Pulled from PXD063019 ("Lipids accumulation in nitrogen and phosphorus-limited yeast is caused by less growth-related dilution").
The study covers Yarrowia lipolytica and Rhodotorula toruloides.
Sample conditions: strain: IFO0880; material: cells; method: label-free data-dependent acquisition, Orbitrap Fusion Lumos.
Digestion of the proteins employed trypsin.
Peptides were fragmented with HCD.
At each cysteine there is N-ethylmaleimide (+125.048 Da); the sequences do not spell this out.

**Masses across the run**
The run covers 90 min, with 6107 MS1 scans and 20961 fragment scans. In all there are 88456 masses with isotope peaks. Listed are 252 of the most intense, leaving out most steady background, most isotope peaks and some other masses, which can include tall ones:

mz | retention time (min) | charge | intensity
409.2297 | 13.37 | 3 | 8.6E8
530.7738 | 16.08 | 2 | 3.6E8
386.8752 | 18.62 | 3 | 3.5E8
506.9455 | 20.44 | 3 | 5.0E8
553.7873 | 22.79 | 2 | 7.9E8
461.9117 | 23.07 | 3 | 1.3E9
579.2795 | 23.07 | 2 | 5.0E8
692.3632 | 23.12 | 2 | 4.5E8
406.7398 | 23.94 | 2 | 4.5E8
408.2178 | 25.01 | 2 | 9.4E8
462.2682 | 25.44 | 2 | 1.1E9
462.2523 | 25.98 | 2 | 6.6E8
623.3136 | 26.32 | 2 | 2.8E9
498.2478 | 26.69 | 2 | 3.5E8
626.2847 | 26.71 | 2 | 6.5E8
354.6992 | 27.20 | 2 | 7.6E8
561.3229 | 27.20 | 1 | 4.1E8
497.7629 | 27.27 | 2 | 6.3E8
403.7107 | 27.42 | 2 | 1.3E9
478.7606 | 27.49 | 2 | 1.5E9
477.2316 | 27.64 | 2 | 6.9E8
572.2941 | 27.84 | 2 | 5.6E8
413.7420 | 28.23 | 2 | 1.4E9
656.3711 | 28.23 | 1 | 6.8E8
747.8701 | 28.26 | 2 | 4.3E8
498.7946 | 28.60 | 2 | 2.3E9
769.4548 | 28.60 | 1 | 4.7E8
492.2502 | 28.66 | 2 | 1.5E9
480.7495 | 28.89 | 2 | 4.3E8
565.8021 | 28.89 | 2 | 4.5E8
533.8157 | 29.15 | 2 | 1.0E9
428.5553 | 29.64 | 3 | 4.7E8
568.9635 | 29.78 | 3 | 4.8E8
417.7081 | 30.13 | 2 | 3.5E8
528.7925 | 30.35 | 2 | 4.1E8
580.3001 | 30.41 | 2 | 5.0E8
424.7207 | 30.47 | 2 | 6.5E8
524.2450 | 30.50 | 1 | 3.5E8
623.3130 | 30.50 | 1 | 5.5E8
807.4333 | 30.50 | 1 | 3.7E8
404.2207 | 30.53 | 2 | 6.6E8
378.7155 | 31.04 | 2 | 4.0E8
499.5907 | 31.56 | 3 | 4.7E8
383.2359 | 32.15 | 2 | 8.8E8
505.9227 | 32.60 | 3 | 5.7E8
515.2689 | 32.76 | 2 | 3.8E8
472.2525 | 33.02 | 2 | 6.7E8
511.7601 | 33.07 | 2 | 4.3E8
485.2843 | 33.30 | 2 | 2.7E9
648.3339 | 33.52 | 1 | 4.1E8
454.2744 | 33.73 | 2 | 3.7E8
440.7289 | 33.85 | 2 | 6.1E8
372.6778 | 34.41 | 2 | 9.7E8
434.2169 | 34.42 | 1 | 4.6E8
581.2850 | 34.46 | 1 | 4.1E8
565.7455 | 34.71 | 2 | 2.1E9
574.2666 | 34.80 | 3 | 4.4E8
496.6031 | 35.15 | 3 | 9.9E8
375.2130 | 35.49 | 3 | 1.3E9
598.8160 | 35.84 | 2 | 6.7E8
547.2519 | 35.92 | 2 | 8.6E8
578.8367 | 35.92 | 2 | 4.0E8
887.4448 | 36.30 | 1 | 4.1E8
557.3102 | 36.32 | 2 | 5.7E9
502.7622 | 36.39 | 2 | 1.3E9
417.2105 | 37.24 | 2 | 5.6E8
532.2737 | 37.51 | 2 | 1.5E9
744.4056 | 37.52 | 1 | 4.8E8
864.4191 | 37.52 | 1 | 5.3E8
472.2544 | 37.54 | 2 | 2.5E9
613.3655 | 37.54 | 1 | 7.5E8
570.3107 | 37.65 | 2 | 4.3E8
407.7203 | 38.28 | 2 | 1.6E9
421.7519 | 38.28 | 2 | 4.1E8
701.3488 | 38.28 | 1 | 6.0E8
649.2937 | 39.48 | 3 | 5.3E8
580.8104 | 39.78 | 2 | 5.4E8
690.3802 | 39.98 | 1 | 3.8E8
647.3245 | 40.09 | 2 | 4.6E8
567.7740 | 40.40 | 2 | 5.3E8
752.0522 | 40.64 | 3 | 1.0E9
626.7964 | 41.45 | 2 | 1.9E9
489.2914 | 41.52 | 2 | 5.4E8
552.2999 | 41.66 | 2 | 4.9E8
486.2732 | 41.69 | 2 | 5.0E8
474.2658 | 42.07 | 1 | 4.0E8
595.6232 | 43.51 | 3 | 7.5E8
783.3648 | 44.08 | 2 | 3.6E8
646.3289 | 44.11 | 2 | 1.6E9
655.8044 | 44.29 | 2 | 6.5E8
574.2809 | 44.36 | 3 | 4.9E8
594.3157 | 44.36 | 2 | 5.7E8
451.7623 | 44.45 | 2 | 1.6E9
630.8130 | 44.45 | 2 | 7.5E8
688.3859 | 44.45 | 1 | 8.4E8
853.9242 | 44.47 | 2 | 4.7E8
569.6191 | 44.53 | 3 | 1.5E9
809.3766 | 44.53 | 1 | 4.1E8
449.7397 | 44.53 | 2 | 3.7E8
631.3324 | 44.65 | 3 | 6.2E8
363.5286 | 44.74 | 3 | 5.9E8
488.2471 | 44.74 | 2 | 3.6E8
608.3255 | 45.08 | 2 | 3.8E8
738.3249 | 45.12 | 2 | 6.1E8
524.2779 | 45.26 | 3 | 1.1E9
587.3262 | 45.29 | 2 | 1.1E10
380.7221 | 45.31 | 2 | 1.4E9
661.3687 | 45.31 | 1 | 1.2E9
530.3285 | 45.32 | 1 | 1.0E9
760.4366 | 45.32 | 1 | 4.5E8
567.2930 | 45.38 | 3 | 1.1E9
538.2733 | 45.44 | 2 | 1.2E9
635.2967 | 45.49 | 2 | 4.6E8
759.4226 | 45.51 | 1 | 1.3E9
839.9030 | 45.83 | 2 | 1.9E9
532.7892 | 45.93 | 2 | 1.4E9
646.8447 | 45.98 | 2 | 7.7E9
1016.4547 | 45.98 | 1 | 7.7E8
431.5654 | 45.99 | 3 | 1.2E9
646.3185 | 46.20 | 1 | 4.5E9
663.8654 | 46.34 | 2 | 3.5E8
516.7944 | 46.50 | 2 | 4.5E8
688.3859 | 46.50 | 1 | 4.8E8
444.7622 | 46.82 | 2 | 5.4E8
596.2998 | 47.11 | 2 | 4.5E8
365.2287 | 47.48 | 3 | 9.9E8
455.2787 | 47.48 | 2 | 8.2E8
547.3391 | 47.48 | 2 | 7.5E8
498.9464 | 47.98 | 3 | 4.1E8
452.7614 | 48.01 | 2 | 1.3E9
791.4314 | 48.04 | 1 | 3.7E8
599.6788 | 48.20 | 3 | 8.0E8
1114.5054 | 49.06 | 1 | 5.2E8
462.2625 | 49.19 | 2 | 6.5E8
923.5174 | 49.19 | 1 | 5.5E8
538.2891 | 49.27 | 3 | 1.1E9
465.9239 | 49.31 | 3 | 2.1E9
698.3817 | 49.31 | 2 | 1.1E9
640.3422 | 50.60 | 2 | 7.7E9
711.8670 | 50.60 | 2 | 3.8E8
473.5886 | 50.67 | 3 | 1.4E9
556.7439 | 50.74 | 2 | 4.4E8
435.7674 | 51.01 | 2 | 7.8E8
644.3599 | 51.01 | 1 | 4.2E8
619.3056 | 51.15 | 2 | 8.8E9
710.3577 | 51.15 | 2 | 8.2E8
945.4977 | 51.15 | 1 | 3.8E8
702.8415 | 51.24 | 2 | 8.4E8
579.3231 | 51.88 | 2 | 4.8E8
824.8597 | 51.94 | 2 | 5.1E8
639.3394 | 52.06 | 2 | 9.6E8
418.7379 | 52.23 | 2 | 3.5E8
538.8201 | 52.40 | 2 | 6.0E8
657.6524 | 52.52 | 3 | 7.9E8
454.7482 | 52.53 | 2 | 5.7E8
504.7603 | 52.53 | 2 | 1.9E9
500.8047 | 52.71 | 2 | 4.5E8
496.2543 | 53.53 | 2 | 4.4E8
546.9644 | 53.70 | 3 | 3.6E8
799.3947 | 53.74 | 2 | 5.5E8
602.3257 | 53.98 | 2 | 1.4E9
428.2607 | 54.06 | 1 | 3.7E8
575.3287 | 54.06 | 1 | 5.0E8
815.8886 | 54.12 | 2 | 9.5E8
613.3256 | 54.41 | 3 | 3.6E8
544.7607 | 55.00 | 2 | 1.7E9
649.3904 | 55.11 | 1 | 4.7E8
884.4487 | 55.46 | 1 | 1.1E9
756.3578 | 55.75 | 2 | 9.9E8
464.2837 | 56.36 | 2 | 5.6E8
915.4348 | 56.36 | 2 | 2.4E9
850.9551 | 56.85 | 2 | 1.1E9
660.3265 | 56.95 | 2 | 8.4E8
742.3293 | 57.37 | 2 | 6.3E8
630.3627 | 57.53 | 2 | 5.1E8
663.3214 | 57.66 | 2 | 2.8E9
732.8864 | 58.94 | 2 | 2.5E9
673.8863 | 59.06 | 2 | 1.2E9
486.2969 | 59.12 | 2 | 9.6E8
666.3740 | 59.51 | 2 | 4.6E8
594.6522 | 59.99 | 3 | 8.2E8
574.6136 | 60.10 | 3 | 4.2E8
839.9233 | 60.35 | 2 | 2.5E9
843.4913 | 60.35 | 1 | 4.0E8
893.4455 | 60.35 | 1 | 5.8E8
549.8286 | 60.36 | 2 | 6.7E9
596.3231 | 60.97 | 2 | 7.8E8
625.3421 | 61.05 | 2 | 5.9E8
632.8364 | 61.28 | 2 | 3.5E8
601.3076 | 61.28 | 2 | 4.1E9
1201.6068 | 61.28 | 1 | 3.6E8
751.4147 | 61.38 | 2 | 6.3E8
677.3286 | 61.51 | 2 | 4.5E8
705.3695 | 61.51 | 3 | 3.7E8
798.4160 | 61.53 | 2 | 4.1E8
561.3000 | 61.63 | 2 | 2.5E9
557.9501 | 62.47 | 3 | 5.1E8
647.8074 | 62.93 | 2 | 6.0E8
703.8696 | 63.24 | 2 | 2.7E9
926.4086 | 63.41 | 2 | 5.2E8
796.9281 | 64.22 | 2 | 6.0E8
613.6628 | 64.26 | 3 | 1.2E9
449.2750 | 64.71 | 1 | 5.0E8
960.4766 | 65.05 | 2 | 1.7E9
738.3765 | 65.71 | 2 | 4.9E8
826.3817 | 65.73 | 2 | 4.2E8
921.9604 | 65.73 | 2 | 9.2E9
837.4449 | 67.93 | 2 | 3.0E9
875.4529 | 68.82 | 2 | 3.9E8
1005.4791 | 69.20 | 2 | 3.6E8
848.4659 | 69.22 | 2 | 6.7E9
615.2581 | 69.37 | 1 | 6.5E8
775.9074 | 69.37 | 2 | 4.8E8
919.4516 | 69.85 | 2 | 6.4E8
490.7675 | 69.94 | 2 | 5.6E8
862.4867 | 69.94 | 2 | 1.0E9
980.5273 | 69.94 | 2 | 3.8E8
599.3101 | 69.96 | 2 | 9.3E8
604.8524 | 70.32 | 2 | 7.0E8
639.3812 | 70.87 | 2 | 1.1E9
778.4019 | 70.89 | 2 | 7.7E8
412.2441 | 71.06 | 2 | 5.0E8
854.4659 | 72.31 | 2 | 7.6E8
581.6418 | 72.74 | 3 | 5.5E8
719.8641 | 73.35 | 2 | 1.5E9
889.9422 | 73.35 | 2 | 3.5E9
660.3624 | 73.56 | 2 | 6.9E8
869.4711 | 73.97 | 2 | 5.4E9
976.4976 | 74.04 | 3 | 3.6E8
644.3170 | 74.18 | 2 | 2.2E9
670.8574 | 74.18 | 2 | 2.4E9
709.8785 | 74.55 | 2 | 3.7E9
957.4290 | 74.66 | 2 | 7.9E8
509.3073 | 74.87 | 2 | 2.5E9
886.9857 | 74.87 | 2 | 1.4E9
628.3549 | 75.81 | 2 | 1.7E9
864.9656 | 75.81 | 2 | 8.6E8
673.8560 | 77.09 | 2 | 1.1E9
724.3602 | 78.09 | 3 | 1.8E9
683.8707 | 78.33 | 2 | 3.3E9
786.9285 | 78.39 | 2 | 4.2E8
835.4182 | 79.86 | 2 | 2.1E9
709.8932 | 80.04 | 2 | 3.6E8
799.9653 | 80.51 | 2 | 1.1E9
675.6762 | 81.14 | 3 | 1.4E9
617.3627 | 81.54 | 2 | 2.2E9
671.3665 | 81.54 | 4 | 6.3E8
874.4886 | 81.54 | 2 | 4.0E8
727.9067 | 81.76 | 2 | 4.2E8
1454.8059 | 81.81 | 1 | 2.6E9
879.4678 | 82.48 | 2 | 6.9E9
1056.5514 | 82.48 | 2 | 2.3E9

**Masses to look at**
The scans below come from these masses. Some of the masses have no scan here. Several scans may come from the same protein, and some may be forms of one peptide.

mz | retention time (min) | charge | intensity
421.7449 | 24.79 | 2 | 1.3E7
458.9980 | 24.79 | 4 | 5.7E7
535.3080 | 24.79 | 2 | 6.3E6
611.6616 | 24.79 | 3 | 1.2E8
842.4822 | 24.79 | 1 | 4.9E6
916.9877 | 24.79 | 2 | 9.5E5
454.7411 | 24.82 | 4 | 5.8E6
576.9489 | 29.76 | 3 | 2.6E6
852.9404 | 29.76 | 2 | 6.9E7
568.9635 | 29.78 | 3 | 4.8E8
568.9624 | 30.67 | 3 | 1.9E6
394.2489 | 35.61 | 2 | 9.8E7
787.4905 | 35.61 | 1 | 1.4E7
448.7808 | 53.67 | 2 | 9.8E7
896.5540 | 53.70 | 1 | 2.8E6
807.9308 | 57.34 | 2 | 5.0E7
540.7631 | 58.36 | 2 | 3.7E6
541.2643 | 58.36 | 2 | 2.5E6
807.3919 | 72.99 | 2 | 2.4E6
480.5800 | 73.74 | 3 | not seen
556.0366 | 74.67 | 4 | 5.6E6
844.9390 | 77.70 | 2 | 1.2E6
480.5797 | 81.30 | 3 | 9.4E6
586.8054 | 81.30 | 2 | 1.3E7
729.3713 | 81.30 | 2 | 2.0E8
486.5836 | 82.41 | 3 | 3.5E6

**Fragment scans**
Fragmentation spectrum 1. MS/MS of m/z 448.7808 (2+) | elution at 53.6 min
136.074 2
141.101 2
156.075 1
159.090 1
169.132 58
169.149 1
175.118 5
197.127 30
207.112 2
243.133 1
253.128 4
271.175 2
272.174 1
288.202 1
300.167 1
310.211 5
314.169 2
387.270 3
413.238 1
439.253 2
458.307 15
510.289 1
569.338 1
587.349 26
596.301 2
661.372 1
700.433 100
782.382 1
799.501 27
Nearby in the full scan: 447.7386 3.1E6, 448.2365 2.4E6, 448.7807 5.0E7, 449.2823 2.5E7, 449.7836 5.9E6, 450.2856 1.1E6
Fragment matches:
m/z 175.12: y1
m/z 288.20: y2
m/z 387.27: y3
m/z 458.31: y4
m/z 587.35: y5
m/z 700.43: y6
m/z 799.50: y7
m/z 197.13: b2
m/z 310.21: b3
m/z 439.25: b4
m/z 510.29: b5
m/z 271.18: y2-NH3
m/z 569.34: y5-H2O
m/z 169.13: a2
m/z 243.13: LE internal
m/z 314.17: LEA internal
m/z 413.24: VLEA internal
Proposed sequence: PVLEAVIR
Confidence: near certain, 99%
Source protein: FGENESH: predicted gene_6.413 protein (FGENESH: predicted gene_6.413, A0A0K3CGG2)

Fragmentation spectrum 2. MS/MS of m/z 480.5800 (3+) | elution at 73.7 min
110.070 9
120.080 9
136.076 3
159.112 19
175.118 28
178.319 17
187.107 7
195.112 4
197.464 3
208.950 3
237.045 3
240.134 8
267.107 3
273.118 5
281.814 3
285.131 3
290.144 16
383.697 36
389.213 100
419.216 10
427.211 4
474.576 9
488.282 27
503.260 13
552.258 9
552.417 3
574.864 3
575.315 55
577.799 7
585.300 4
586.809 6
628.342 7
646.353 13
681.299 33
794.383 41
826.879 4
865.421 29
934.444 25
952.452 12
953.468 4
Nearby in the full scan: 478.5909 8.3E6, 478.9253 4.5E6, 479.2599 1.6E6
Fragment matches:
m/z 175.12: y1
m/z 290.14: y2
m/z 389.21: y3
m/z 195.11: y3 2+
m/z 488.28: y4
m/z 575.32: y5
m/z 646.35: y6
m/z 586.81: y10 2+
m/z 552.26: b5
m/z 681.30: b6
m/z 794.38: b7
m/z 865.42: b8
m/z 952.45: b9
m/z 273.12: y2-NH3
m/z 628.34: y6-H2O
m/z 577.80: y10-H2O 2+
m/z 934.44: b9-H2O
m/z 240.13: a3
m/z 474.58: prec-H2O 3+
m/z 159.11: SV-CO internal
m/z 187.11: SV internal
m/z 267.11: HE internal
m/z 110.07: immonium H
m/z 120.08: immonium F
Proposed sequence: D(-18.01)GLFHELASVVDR
Confidence: likely, 70%
Runners-up: DGLFHE(-18.01)LASVVDR - long shot, 15%; another sequence or form - long shot, 15%
Source protein: Hsp70 protein-domain containing protein (FGENESH: predicted gene_3.284, A0A0K3CBG2)

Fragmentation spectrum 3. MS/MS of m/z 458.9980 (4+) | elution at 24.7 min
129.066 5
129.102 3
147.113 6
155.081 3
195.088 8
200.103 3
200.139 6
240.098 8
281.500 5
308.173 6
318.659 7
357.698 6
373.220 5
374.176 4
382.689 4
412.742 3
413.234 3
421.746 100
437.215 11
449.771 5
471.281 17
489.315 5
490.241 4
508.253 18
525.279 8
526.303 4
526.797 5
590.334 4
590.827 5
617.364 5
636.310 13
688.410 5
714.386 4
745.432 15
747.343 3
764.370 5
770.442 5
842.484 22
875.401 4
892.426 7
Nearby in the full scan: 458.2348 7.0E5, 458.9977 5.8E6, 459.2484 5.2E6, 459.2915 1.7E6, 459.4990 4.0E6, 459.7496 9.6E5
Fragment matches:
m/z 147.11: y1
m/z 489.32: y4
m/z 688.41: y6
m/z 745.43: y7
m/z 373.22: y7 2+
m/z 842.48: y8
m/z 421.75: y8 2+
m/z 281.50: y8 3+
m/z 471.28: y9 2+
m/z 195.09: b2
m/z 308.17: b3
m/z 437.22: b4
m/z 508.25: b5
m/z 636.31: b6
m/z 318.66: b6 2+
m/z 764.37: b7
m/z 382.69: b7 2+
m/z 892.43: b8
m/z 129.10: y1-H2O
m/z 412.74: y8-H2O 2+
m/z 413.23: y8-NH3 2+
m/z 526.30: y10-H2O 2+
m/z 526.80: y10-NH3 2+
m/z 590.33: y11-H2O 2+
m/z 590.83: y11-NH3 2+
m/z 490.24: b5-H2O
m/z 747.34: b7-NH3
m/z 374.18: b7-NH3 2+
m/z 875.40: b8-NH3
m/z 129.07: GA internal
m/z 155.08: PG internal
m/z 200.10: AQ internal
Proposed sequence: GHLEAQQQVPGAQSVRK
Confidence: near certain, 99%
Source protein: Hsp70 protein-domain containing protein (FGENESH: predicted gene_3.284, A0A0K3CBG2)

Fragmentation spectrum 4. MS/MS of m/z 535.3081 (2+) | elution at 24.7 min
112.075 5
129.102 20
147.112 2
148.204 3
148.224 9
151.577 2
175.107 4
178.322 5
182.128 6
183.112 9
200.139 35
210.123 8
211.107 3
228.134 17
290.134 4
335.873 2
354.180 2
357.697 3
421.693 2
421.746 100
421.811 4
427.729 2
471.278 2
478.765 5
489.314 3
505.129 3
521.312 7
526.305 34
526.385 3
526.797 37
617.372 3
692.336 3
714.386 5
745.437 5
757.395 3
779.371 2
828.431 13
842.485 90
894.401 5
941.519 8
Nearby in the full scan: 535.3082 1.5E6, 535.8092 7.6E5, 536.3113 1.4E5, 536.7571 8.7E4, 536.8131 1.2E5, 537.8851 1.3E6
Against scan 3, this peptide measures about 763.36 Da lighter. The two peak together, so the shorter may have broken off the longer in the ion source. Shared peaks include that scan's y1, y4, y7, y8, y8 2+ and y9 2+.
Fragment matches:
m/z 147.11: y1
m/z 489.31: y4
m/z 617.37: y5
m/z 745.44: y7
m/z 842.49: y8
m/z 421.75: y8 2+
m/z 471.28: y9 2+
m/z 228.13: b2
m/z 129.10: y1-H2O
m/z 210.12: b2-H2O
m/z 211.11: b2-NH3
m/z 200.14: a2
m/z 526.31: prec-H2O 2+
m/z 526.80: prec-NH3 2+
m/z 354.18: PGAQ internal
Proposed sequence: QVPGAQSVRK
Confidence: near certain, 99%
Source protein: Hsp70 protein-domain containing protein (FGENESH: predicted gene_3.284, A0A0K3CBG2)

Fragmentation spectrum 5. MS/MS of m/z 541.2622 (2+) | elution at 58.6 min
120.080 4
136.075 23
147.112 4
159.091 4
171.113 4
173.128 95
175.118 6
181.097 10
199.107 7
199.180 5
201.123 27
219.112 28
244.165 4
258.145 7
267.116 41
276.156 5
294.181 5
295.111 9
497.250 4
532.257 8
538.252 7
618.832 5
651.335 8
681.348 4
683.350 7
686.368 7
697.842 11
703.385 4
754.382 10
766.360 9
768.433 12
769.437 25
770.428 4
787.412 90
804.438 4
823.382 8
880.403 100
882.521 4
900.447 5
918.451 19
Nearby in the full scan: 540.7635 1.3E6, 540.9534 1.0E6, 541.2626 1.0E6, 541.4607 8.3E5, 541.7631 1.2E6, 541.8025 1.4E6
Fragment matches:
m/z 147.11: y1
m/z 276.16: y2
m/z 538.25: y4
m/z 651.34: y5
m/z 766.36: y6
m/z 823.38: y7
m/z 880.40: y8
m/z 497.25: y9 2+
m/z 201.12: b2
m/z 258.15: b3
m/z 173.13: a2
m/z 532.26: prec-NH3 2+
m/z 171.11: LG internal
m/z 120.08: immonium F
Proposed sequence: SLGGDLFDEK picked at isotope +1
Confidence: near certain, 99%
Source protein: Hsp70 protein-domain containing protein (FGENESH: predicted gene_3.284, A0A0K3CBG2)

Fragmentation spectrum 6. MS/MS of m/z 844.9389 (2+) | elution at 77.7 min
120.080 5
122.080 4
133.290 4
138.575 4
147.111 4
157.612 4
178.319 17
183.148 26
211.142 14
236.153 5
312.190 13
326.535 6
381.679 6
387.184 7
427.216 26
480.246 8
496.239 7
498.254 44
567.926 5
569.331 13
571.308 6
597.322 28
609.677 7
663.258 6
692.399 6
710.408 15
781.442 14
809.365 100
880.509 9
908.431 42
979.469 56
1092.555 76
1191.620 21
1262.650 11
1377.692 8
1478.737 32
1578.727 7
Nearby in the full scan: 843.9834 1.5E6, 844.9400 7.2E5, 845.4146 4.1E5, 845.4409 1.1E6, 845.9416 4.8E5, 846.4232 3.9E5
Fragment matches:
m/z 147.11: y1
m/z 496.24: y4
m/z 809.37: y7
m/z 908.43: y8
m/z 979.47: y9
m/z 1092.56: y10
m/z 1191.62: y11
m/z 1262.65: y12
m/z 1377.69: y13
m/z 1478.74: y14
m/z 211.14: b2
m/z 312.19: b3
m/z 427.22: b4
m/z 498.25: b5
m/z 597.32: b6
m/z 710.41: b7
m/z 781.44: b8
m/z 880.51: b9
m/z 480.25: b5-H2O
m/z 692.40: b7-H2O
m/z 183.15: a2
m/z 569.33: a6
m/z 387.18: TDAV internal
m/z 663.26: PTDFSD internal
m/z 120.08: immonium F
Proposed sequence: PITDAVLAVPTDFSDK
Confidence: near certain, 99%
Source protein: Hsp70 protein-domain containing protein (FGENESH: predicted gene_3.284, A0A0K3CBG2)

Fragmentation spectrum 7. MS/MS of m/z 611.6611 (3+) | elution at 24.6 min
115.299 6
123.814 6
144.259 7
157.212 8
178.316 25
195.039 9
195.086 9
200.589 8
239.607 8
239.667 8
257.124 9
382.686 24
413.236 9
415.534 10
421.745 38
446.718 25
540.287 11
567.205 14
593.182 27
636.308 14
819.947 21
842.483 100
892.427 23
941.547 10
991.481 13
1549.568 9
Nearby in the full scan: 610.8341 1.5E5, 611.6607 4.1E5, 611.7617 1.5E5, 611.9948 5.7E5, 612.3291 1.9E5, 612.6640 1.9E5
The same neutral mass as scan 3, at another charge and at about the same time. Recurring here: that scan's b2, b6, b7 2+, b8, y8 and y8 2+.
Fragment matches:
m/z 842.48: y8
m/z 421.75: y8 2+
m/z 941.55: y9
m/z 819.95: y15 2+
m/z 195.09: b2
m/z 636.31: b6
m/z 382.69: b7 2+
m/z 892.43: b8
m/z 446.72: b8 2+
m/z 991.48: b9
m/z 413.24: y8-NH3 2+
m/z 257.12: QQ internal
Proposed sequence: GHLEAQQQVPGAQSVRK
Confidence: very likely, 90%
Source protein: Hsp70 protein-domain containing protein (FGENESH: predicted gene_3.284, A0A0K3CBG2)

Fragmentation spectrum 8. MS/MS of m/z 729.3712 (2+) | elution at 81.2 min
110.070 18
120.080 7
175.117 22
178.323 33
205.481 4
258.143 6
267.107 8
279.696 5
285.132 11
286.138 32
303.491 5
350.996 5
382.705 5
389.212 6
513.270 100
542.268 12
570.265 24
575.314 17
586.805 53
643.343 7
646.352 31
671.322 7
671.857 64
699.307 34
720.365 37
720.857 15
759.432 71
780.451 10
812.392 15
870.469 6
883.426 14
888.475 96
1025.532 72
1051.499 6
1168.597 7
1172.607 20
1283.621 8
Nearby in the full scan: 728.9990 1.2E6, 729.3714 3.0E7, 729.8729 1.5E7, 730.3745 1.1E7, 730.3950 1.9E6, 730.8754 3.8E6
Fragment matches:
m/z 175.12: y1
m/z 389.21: y3
m/z 575.31: y5
m/z 646.35: y6
m/z 759.43: y7
m/z 888.48: y8
m/z 1025.53: y9
m/z 513.27: y9 2+
m/z 1172.61: y10
m/z 586.81: y10 2+
m/z 643.34: y11 2+
m/z 671.86: y12 2+
m/z 286.14: b3
m/z 570.27: b5
m/z 699.31: b6
m/z 812.39: b7
m/z 883.43: b8
m/z 1168.60: b11
m/z 1283.62: b12
m/z 870.47: y8-H2O
m/z 258.14: a3
m/z 542.27: a5
m/z 720.37: prec-H2O 2+
m/z 720.86: prec-NH3 2+
m/z 267.11: HE internal
m/z 285.13: FH internal
m/z 110.07: immonium H
m/z 120.08: immonium F
Proposed sequence: DGLFHELASVVDR
Confidence: near certain, 99%
Source protein: Hsp70 protein-domain containing protein (FGENESH: predicted gene_3.284, A0A0K3CBG2)

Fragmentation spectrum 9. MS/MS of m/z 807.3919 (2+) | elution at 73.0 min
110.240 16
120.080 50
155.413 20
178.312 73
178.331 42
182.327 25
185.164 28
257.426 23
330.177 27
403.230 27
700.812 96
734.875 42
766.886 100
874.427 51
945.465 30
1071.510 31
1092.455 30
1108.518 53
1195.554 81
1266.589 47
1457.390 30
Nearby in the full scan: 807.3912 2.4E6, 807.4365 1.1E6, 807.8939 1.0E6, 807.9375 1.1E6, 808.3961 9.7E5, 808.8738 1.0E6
Fragment matches:
m/z 874.43: y7
m/z 945.47: y8
m/z 1108.52: y9
m/z 1195.55: y10
m/z 1266.59: y11
m/z 330.18: b3-H2O
m/z 120.08: immonium F
Proposed sequence: LSFASYADLVNEER
Confidence: very likely, 90%
Source protein: FGENESH: predicted gene_6.413 protein (FGENESH: predicted gene_6.413, A0A0K3CGG2)

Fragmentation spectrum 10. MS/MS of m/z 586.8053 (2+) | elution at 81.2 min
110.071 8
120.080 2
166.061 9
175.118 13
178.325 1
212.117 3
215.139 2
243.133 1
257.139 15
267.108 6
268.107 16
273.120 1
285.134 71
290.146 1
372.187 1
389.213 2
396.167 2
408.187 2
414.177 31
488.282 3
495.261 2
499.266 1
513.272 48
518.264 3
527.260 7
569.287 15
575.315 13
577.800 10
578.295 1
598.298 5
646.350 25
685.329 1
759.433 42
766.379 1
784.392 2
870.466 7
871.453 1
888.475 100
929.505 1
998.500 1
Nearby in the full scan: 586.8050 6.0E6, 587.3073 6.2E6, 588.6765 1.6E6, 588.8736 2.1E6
Relative to scan 8, this peptide measures about 285.13 Da lighter. The two peak together, so the shorter may have broken off the longer in the ion source. Shared peaks include scan 8's y1, y3, y5, y6, y7, y8 and y9 2+. Moved by the same mass: scan 8's b5 to 285.13 (b2 here), b6 to 414.18 (b3 here), b7 to 527.26 (b4 here), b8 to 598.30 (b5 here), b12 to 998.50 (b9 here).
Fragment matches:
m/z 175.12: y1
m/z 290.15: y2
m/z 389.21: y3
m/z 488.28: y4
m/z 575.32: y5
m/z 646.35: y6
m/z 759.43: y7
m/z 888.48: y8
m/z 513.27: y9 2+
m/z 285.13: b2
m/z 414.18: b3
m/z 527.26: b4
m/z 598.30: b5
m/z 685.33: b6
m/z 784.39: b7
m/z 998.50: b9
m/z 273.12: y2-NH3
m/z 372.19: y3-NH3
m/z 870.47: y8-H2O
m/z 871.45: y8-NH3
m/z 396.17: b3-H2O
m/z 257.14: a2
m/z 499.27: a4
m/z 577.80: prec-H2O 2+
m/z 578.30: prec-NH3 2+
m/z 215.14: EL-CO internal
m/z 243.13: EL internal
m/z 267.11: HE internal
m/z 110.07: immonium H
m/z 120.08: immonium F
Proposed sequence: FHELASVVDR
Confidence: near certain, 99%
Source protein: Hsp70 protein-domain containing protein (FGENESH: predicted gene_3.284, A0A0K3CBG2)

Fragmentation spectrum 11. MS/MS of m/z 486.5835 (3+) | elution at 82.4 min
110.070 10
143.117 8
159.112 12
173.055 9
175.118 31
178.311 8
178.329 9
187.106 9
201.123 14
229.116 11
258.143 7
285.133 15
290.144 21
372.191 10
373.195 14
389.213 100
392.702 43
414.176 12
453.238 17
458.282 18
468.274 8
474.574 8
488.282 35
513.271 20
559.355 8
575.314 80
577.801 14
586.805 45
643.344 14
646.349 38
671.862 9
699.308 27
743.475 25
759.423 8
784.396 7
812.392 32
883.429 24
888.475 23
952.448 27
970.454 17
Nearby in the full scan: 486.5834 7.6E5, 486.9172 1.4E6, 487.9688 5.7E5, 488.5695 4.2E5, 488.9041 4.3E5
Same neutral mass as scan 8, in a different charge state. The peaks in common include that scan's y3, y5, y6, y8, y9 2+, y10 2+, y11 2+ and y12 2+.
Fragment matches:
m/z 175.12: y1
m/z 290.14: y2
m/z 389.21: y3
m/z 488.28: y4
m/z 575.31: y5
m/z 646.35: y6
m/z 888.48: y8
m/z 513.27: y9 2+
m/z 586.81: y10 2+
m/z 643.34: y11 2+
m/z 671.86: y12 2+
m/z 173.06: b2
m/z 699.31: b6
m/z 812.39: b7
m/z 883.43: b8
m/z 970.45: b9
m/z 372.19: y3-NH3
m/z 577.80: y10-H2O 2+
m/z 952.45: b9-H2O
m/z 258.14: a3
m/z 784.40: a7
m/z 159.11: SV-CO internal
m/z 187.11: SV internal
m/z 285.13: FH internal
m/z 414.18: FHE internal
m/z 110.07: immonium H
Proposed sequence: DGLFHELASVVDR
Confidence: near certain, 99%
Source protein: Hsp70 protein-domain containing protein (FGENESH: predicted gene_3.284, A0A0K3CBG2)

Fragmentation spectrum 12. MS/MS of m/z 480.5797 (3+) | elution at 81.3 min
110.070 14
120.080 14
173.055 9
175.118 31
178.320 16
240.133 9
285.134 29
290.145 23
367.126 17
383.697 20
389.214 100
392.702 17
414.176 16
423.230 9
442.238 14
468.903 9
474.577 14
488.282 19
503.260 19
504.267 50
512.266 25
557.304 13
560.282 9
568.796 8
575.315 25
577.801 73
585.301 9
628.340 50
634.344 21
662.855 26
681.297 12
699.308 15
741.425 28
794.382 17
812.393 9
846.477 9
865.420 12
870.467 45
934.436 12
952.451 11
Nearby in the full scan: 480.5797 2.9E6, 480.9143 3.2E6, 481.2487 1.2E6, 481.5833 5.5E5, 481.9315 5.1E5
Against scan 8, the neutral mass is about 18.01 Da lighter. Recurring here: that scan's b6, b7, y1 and y3. Shifted by that mass, divided by the ion's charge: scan 8's y5 to 557.30, y6 to 628.34, y7 to 741.43, y8 to 870.47, y9 2+ to 504.27.
Fragment matches:
m/z 175.12: y1
m/z 290.15: y2
m/z 389.21: y3
m/z 488.28: y4
m/z 557.30: y5
m/z 628.34: y6
m/z 741.43: y7
m/z 870.47: y8
m/z 504.27: y9 2+
m/z 577.80: y10 2+
m/z 634.34: y11 2+
m/z 423.23: y11 3+
m/z 662.86: y12 2+
m/z 442.24: y12 3+
m/z 173.06: b2
m/z 699.31: b6
m/z 812.39: b7
m/z 952.45: b9
m/z 568.80: y10-H2O 2+
m/z 681.30: b6-H2O
m/z 794.38: b7-H2O
m/z 865.42: b8-H2O
m/z 934.44: b9-H2O
m/z 474.58: prec-H2O 3+
m/z 240.13: AS(-18.01)V internal
m/z 285.13: FH internal
m/z 414.18: FHE internal
m/z 110.07: immonium H
m/z 120.08: immonium F
Proposed sequence: DGLFHELAS(-18.01)VVDR
Confidence: likely, 75%
Runners-up: another sequence or form - long shot, 25%
Source protein: Hsp70 protein-domain containing protein (FGENESH: predicted gene_3.284, A0A0K3CBG2), if the peptide is right

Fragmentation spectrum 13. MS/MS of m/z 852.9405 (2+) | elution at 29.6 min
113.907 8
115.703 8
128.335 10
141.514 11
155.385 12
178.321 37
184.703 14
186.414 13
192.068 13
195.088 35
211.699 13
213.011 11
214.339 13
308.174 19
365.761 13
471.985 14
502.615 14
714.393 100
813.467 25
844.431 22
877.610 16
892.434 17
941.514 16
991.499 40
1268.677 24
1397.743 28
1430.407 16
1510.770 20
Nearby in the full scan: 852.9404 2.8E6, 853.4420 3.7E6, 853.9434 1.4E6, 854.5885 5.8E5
Compared with scan 7, this peptide measures about 128.10 Da lighter. Recurring here: that scan's b2, b8 and b9. Moved by the same mass: scan 7's y8 to 714.39 (y7 here), y9 to 813.47 (y8 here).
Fragment matches:
m/z 714.39: y7
m/z 813.47: y8
m/z 941.51: y9
m/z 1268.68: y12
m/z 195.09: b2
m/z 308.17: b3
m/z 892.43: b8
m/z 991.50: b9
m/z 844.43: prec-NH3 2+
Proposed sequence: GHLEAQQQVPGAQSVR
Confidence: very likely, 90%
Source protein: Hsp70 protein-domain containing protein (FGENESH: predicted gene_3.284, A0A0K3CBG2)

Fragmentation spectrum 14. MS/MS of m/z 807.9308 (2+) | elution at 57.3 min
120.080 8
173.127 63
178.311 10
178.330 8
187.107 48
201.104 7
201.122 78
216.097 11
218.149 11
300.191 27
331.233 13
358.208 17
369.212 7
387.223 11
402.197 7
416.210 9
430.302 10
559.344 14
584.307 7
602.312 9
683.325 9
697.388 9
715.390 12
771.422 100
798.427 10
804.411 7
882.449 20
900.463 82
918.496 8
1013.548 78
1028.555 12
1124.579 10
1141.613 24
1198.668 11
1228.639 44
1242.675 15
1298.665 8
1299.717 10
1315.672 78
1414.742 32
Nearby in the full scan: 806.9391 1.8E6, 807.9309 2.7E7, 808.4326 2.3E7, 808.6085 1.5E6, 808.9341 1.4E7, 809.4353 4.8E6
Fragment matches:
m/z 218.15: y2
m/z 331.23: y3
m/z 430.30: y4
m/z 559.34: y5
m/z 771.42: y7
m/z 900.46: y8
m/z 1013.55: y9
m/z 1141.61: y10
m/z 1228.64: y11
m/z 1315.67: y12
m/z 1414.74: y13
m/z 201.12: b2
m/z 300.19: b3
m/z 387.22: b4
m/z 602.31: b6
m/z 715.39: b7
m/z 882.45: y8-H2O
m/z 1124.58: y10-NH3
m/z 369.21: b4-H2O
m/z 584.31: b6-H2O
m/z 697.39: b7-H2O
m/z 173.13: a2
m/z 187.11: VS internal
m/z 216.10: SQ internal
m/z 402.20: VSSQ internal
m/z 416.21: SSQI internal
Proposed sequence: TVVSSQIEPDEVLAK
Confidence: near certain, 99%
Source protein: Hsp70 protein-domain containing protein (FGENESH: predicted gene_3.284, A0A0K3CBG2)

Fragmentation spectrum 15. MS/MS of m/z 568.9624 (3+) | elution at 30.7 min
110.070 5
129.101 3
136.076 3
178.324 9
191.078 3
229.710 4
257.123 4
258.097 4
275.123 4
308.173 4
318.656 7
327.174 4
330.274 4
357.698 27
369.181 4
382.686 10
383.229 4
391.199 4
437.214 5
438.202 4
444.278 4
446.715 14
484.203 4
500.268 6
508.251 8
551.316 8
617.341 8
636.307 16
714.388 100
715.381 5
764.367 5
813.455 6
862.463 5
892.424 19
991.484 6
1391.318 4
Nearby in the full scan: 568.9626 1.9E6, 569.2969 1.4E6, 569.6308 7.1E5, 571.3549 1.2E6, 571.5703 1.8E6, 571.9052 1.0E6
Same neutral mass as scan 13, at another charge. The peaks in common include that scan's b3, b8, b9, y7 and y8.
Fragment matches:
m/z 617.34: y6
m/z 714.39: y7
m/z 357.70: y7 2+
m/z 813.46: y8
m/z 308.17: b3
m/z 437.21: b4
m/z 508.25: b5
m/z 636.31: b6
m/z 318.66: b6 2+
m/z 764.37: b7
m/z 382.69: b7 2+
m/z 892.42: b8
m/z 446.72: b8 2+
m/z 991.48: b9
m/z 438.20: b8-NH3 2+
m/z 257.12: QQ internal
m/z 110.07: immonium H
Proposed sequence: GHLEAQQQVPGAQSVR
Confidence: near certain, 99%
Source protein: Hsp70 protein-domain containing protein (FGENESH: predicted gene_3.284, A0A0K3CBG2)

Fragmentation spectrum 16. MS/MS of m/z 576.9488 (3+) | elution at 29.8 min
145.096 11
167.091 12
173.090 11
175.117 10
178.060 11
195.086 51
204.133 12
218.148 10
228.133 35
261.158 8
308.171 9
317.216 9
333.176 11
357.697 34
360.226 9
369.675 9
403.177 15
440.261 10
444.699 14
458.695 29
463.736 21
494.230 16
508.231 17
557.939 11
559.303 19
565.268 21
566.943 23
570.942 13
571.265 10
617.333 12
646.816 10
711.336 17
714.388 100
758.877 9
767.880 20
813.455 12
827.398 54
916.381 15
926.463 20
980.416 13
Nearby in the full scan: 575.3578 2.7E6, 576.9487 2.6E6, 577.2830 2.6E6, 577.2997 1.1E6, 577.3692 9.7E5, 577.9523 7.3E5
Fragment matches:
m/z 175.12: y1
m/z 617.33: y6
m/z 714.39: y7
m/z 357.70: y7 2+
m/z 813.46: y8
m/z 711.34: y13 2+
m/z 767.88: y14 2+
m/z 557.94: y15 3+
m/z 195.09: b2
m/z 308.17: b3
m/z 916.38: b8
m/z 458.70: b8 2+
m/z 508.23: b9 2+
m/z 758.88: y14-H2O 2+
m/z 827.40: y15-H2O 2+
m/z 167.09: a2
m/z 570.94: prec-H2O 3+
m/z 228.13: QV internal
Proposed sequence: GHLEAQQQVPGAQSVR with an aluminium ion in place of three protons (+23.958 Da); the site is not settled
Confidence: toss-up, 40%
Runners-up: another sequence or form - toss-up, 60%
Source protein: Hsp70 protein-domain containing protein (FGENESH: predicted gene_3.284, A0A0K3CBG2), if the peptide is right

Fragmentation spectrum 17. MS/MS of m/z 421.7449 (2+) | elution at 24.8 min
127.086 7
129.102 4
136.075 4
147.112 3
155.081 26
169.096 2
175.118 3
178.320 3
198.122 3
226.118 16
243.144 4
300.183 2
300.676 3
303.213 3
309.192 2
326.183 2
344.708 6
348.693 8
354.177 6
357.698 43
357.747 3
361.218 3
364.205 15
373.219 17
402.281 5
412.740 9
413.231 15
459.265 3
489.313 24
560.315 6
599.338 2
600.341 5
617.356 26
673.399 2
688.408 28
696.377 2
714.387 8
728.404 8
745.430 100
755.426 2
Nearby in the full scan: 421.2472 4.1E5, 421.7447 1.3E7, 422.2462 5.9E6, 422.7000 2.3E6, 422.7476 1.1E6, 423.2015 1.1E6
Relative to scan 4, the neutral mass is about 227.13 Da lighter. The two peak together, so the shorter may have broken off the longer in the ion source. The peaks in common include scan 4's y1, y4 and y7.
Fragment matches:
m/z 147.11: y1
m/z 303.21: y2
m/z 402.28: y3
m/z 489.31: y4
m/z 309.19: y5 2+
m/z 688.41: y6
m/z 344.71: y6 2+
m/z 745.43: y7
m/z 373.22: y7 2+
m/z 155.08: b2
m/z 226.12: b3
m/z 354.18: b4
m/z 696.38: b7
m/z 348.69: b7 2+
m/z 129.10: y1-H2O
m/z 600.34: y5-NH3
m/z 300.18: y5-H2O 2+
m/z 300.68: y5-NH3 2+
m/z 728.40: y7-NH3
m/z 127.09: a2
m/z 198.12: a3
m/z 326.18: a4
m/z 412.74: prec-H2O 2+
m/z 413.23: prec-NH3 2+
Proposed sequence: PGAQSVRK
Confidence: near certain, 99%
Source protein: Hsp70 protein-domain containing protein (FGENESH: predicted gene_3.284, A0A0K3CBG2)

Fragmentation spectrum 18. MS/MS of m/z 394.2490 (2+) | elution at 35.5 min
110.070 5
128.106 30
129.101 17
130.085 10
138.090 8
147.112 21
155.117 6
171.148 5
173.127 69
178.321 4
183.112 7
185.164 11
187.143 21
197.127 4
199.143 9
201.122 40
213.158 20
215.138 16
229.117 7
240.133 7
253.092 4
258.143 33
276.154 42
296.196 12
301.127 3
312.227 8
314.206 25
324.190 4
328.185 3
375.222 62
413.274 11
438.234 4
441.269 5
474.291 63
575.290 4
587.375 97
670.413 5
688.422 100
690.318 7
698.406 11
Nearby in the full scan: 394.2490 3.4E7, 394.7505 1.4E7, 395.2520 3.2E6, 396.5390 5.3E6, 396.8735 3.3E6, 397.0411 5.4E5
Fragment matches:
m/z 147.11: y1
m/z 276.15: y2
m/z 375.22: y3
m/z 474.29: y4
m/z 587.38: y5
m/z 688.42: y6
m/z 201.12: b2
m/z 314.21: b3
m/z 413.27: b4
m/z 129.10: y1-H2O
m/z 130.09: y1-NH3
m/z 258.14: y2-H2O
m/z 670.41: y6-H2O
m/z 183.11: b2-H2O
m/z 296.20: b3-H2O
m/z 173.13: a2
m/z 171.15: VV-CO internal
m/z 185.16: IV-CO internal
m/z 187.14: TI-CO internal
m/z 197.13: TI-H2O internal
m/z 199.14: VV internal
m/z 213.16: IV internal
m/z 215.14: TI internal
m/z 229.12: VE internal
m/z 312.23: IVV internal
m/z 328.19: VVE internal
m/z 441.27: IVVE internal
Proposed sequence: VTIVVEK
Confidence: near certain, 99%
Source protein: Hsp70 protein-domain containing protein (FGENESH: predicted gene_3.284, A0A0K3CBG2)

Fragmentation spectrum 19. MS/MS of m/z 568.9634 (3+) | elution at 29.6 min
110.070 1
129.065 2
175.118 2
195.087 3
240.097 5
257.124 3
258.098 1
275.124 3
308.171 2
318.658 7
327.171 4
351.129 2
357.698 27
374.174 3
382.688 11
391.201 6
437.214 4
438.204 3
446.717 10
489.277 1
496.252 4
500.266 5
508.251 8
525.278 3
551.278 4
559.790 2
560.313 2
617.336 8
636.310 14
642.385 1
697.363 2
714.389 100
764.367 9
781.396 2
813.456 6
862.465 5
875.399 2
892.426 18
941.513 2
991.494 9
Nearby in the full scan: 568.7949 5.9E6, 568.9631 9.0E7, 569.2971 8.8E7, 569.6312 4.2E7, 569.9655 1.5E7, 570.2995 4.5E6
Same neutral mass as scan 13, at another charge and at about the same time. Shared peaks include scan 13's b2, b3, b8, b9, y7, y8 and y9.
Fragment matches:
m/z 175.12: y1
m/z 489.28: y4
m/z 560.31: y5
m/z 617.34: y6
m/z 714.39: y7
m/z 357.70: y7 2+
m/z 813.46: y8
m/z 941.51: y9
m/z 195.09: b2
m/z 308.17: b3
m/z 437.21: b4
m/z 508.25: b5
m/z 636.31: b6
m/z 318.66: b6 2+
m/z 764.37: b7
m/z 382.69: b7 2+
m/z 892.43: b8
m/z 446.72: b8 2+
m/z 991.49: b9
m/z 496.25: b9 2+
m/z 697.36: y7-NH3
m/z 374.17: b7-NH3 2+
m/z 875.40: b8-NH3
m/z 438.20: b8-NH3 2+
m/z 129.07: GA internal
m/z 257.12: QQ internal
m/z 110.07: immonium H
Proposed sequence: GHLEAQQQVPGAQSVR
Confidence: near certain, 99%
Source protein: Hsp70 protein-domain containing protein (FGENESH: predicted gene_3.284, A0A0K3CBG2)

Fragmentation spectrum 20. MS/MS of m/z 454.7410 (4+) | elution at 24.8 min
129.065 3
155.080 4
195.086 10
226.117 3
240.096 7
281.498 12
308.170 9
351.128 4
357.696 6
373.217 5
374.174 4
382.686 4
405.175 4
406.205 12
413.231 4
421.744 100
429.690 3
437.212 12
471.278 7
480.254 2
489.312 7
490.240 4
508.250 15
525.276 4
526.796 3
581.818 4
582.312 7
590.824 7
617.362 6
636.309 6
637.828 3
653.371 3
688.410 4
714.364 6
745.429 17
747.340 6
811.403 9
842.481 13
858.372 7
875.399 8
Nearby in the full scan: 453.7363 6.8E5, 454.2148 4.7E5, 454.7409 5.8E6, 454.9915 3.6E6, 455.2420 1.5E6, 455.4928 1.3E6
Against scan 7, this peptide measures about 17.03 Da lighter. Shared peaks include scan 7's b2, b6, b7 2+, y8 and y8 2+. Moved by the same mass: that scan's b8 to 875.40.
Fragment matches:
m/z 489.31: y4
m/z 688.41: y6
m/z 745.43: y7
m/z 373.22: y7 2+
m/z 842.48: y8
m/z 421.74: y8 2+
m/z 281.50: y8 3+
m/z 471.28: y9 2+
m/z 526.80: y10 2+
m/z 590.82: y11 2+
m/z 195.09: b2
m/z 308.17: b3
m/z 437.21: b4
m/z 508.25: b5
m/z 636.31: b6
m/z 382.69: b7 2+
m/z 875.40: b8
m/z 413.23: y8-NH3 2+
m/z 581.82: y11-H2O 2+
m/z 582.31: y11-NH3 2+
m/z 490.24: b5-H2O
m/z 747.34: b7-NH3
m/z 374.17: b7-NH3 2+
m/z 858.37: b8-NH3
m/z 429.69: b8-NH3 2+
m/z 480.25: a5
m/z 129.07: GA internal
m/z 155.08: PG internal
m/z 226.12: PGA internal
m/z 240.10: QQ(-17.03) internal
Proposed sequence: GHLEAQQQ(-17.03)VPGAQSVRK
Confidence: toss-up, 60%
Runners-up: GHLEAQQ(-17.03)QVPGAQSVRK - long shot, 30%
Source protein: Hsp70 protein-domain containing protein (FGENESH: predicted gene_3.284, A0A0K3CBG2)

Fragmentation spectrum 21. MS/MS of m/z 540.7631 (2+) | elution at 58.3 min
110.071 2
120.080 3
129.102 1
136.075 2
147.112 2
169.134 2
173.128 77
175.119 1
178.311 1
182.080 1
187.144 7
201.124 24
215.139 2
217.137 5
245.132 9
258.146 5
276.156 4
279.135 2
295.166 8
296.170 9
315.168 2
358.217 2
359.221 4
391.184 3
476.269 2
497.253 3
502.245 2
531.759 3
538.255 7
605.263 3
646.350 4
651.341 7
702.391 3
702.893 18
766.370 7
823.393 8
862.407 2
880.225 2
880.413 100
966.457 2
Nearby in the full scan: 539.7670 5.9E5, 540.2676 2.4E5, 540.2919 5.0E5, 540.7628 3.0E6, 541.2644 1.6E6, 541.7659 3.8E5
Fragment matches:
m/z 147.11: y1
m/z 276.16: y2
m/z 391.18: y3
m/z 538.26: y4
m/z 651.34: y5
m/z 766.37: y6
m/z 823.39: y7
m/z 880.41: y8
m/z 497.25: y9 2+
m/z 201.12: b2
m/z 258.15: b3
m/z 315.17: b4
m/z 129.10: y1-H2O
m/z 862.41: y8-H2O
m/z 173.13: a2
m/z 531.76: prec-H2O 2+
m/z 120.08: immonium F
Proposed sequence: SLGGDLFDEK
Confidence: near certain, 99%
Source protein: Hsp70 protein-domain containing protein (FGENESH: predicted gene_3.284, A0A0K3CBG2)

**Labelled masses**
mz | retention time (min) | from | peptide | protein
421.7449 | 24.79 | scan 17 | PGAQSVRK | Hsp70 protein-domain containing protein (A0A0K3CBG2)
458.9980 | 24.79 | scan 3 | GHLEAQQQVPGAQSVRK | Hsp70 protein-domain containing protein (A0A0K3CBG2)
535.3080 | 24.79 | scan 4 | QVPGAQSVRK | Hsp70 protein-domain containing protein (A0A0K3CBG2)
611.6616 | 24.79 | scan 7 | GHLEAQQQVPGAQSVRK | Hsp70 protein-domain containing protein (A0A0K3CBG2)
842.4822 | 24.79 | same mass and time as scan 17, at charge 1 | PGAQSVRK | Hsp70 protein-domain containing protein (A0A0K3CBG2)
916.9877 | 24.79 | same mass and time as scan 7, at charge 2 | GHLEAQQQVPGAQSVRK | Hsp70 protein-domain containing protein (A0A0K3CBG2)
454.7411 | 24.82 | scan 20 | GHLEAQQQ(-17.03)VPGAQSVRK (site uncertain) | Hsp70 protein-domain containing protein (A0A0K3CBG2)
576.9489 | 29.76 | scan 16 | GHLEAQQQVPGAQSVR plus an aluminium ion in place of three protons (+23.958 Da), site not determined (only a guess) | Hsp70 protein-domain containing protein (A0A0K3CBG2), if the peptide is right
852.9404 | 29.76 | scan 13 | GHLEAQQQVPGAQSVR | Hsp70 protein-domain containing protein (A0A0K3CBG2)
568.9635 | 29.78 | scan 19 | GHLEAQQQVPGAQSVR | Hsp70 protein-domain containing protein (A0A0K3CBG2)
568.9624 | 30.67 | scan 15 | GHLEAQQQVPGAQSVR | Hsp70 protein-domain containing protein (A0A0K3CBG2)
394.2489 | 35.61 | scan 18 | VTIVVEK | Hsp70 protein-domain containing protein (A0A0K3CBG2)
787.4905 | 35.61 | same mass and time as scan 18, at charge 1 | VTIVVEK | Hsp70 protein-domain containing protein (A0A0K3CBG2)
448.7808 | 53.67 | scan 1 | PVLEAVIR | FGENESH: predicted gene_6.413 protein (A0A0K3CGG2)
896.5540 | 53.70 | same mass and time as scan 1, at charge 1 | PVLEAVIR | FGENESH: predicted gene_6.413 protein (A0A0K3CGG2)
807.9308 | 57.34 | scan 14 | TVVSSQIEPDEVLAK | Hsp70 protein-domain containing protein (A0A0K3CBG2)
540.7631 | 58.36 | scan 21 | SLGGDLFDEK | Hsp70 protein-domain containing protein (A0A0K3CBG2)
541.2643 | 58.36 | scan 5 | SLGGDLFDEK picked at isotope +1 | Hsp70 protein-domain containing protein (A0A0K3CBG2)
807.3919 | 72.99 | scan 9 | LSFASYADLVNEER | FGENESH: predicted gene_6.413 protein (A0A0K3CGG2)
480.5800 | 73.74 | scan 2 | D(-18.01)GLFHELASVVDR (site uncertain) | Hsp70 protein-domain containing protein (A0A0K3CBG2)
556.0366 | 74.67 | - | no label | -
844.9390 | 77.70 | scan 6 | PITDAVLAVPTDFSDK | Hsp70 protein-domain containing protein (A0A0K3CBG2)
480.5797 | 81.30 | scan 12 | DGLFHELAS(-18.01)VVDR (uncertain) | Hsp70 protein-domain containing protein (A0A0K3CBG2), if the peptide is right
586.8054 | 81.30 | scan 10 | FHELASVVDR | Hsp70 protein-domain containing protein (A0A0K3CBG2)
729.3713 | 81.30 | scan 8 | DGLFHELASVVDR | Hsp70 protein-domain containing protein (A0A0K3CBG2)
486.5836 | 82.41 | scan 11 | DGLFHELASVVDR | Hsp70 protein-domain containing protein (A0A0K3CBG2)

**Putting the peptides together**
- Scans 1 and 9: 2 peptides of FGENESH: predicted gene_6.413 protein (FGENESH: predicted gene_6.413, A0A0K3CGG2). These scans cover residues 469-482 and 719-726 of its 1161 residues.
- Scans 2, 3, 4, 5, 6, 7, 8, 10, 11, 13, 14, 15, 17, 18, 19, 20 and 21: 10 peptides of Hsp70 protein-domain containing protein (FGENESH: predicted gene_3.284, A0A0K3CBG2). These scans cover residues 179-194, 262-284, 407-421, 599-605 and 609-625 of its 627 residues. Scans 12 and 16 may belong here too.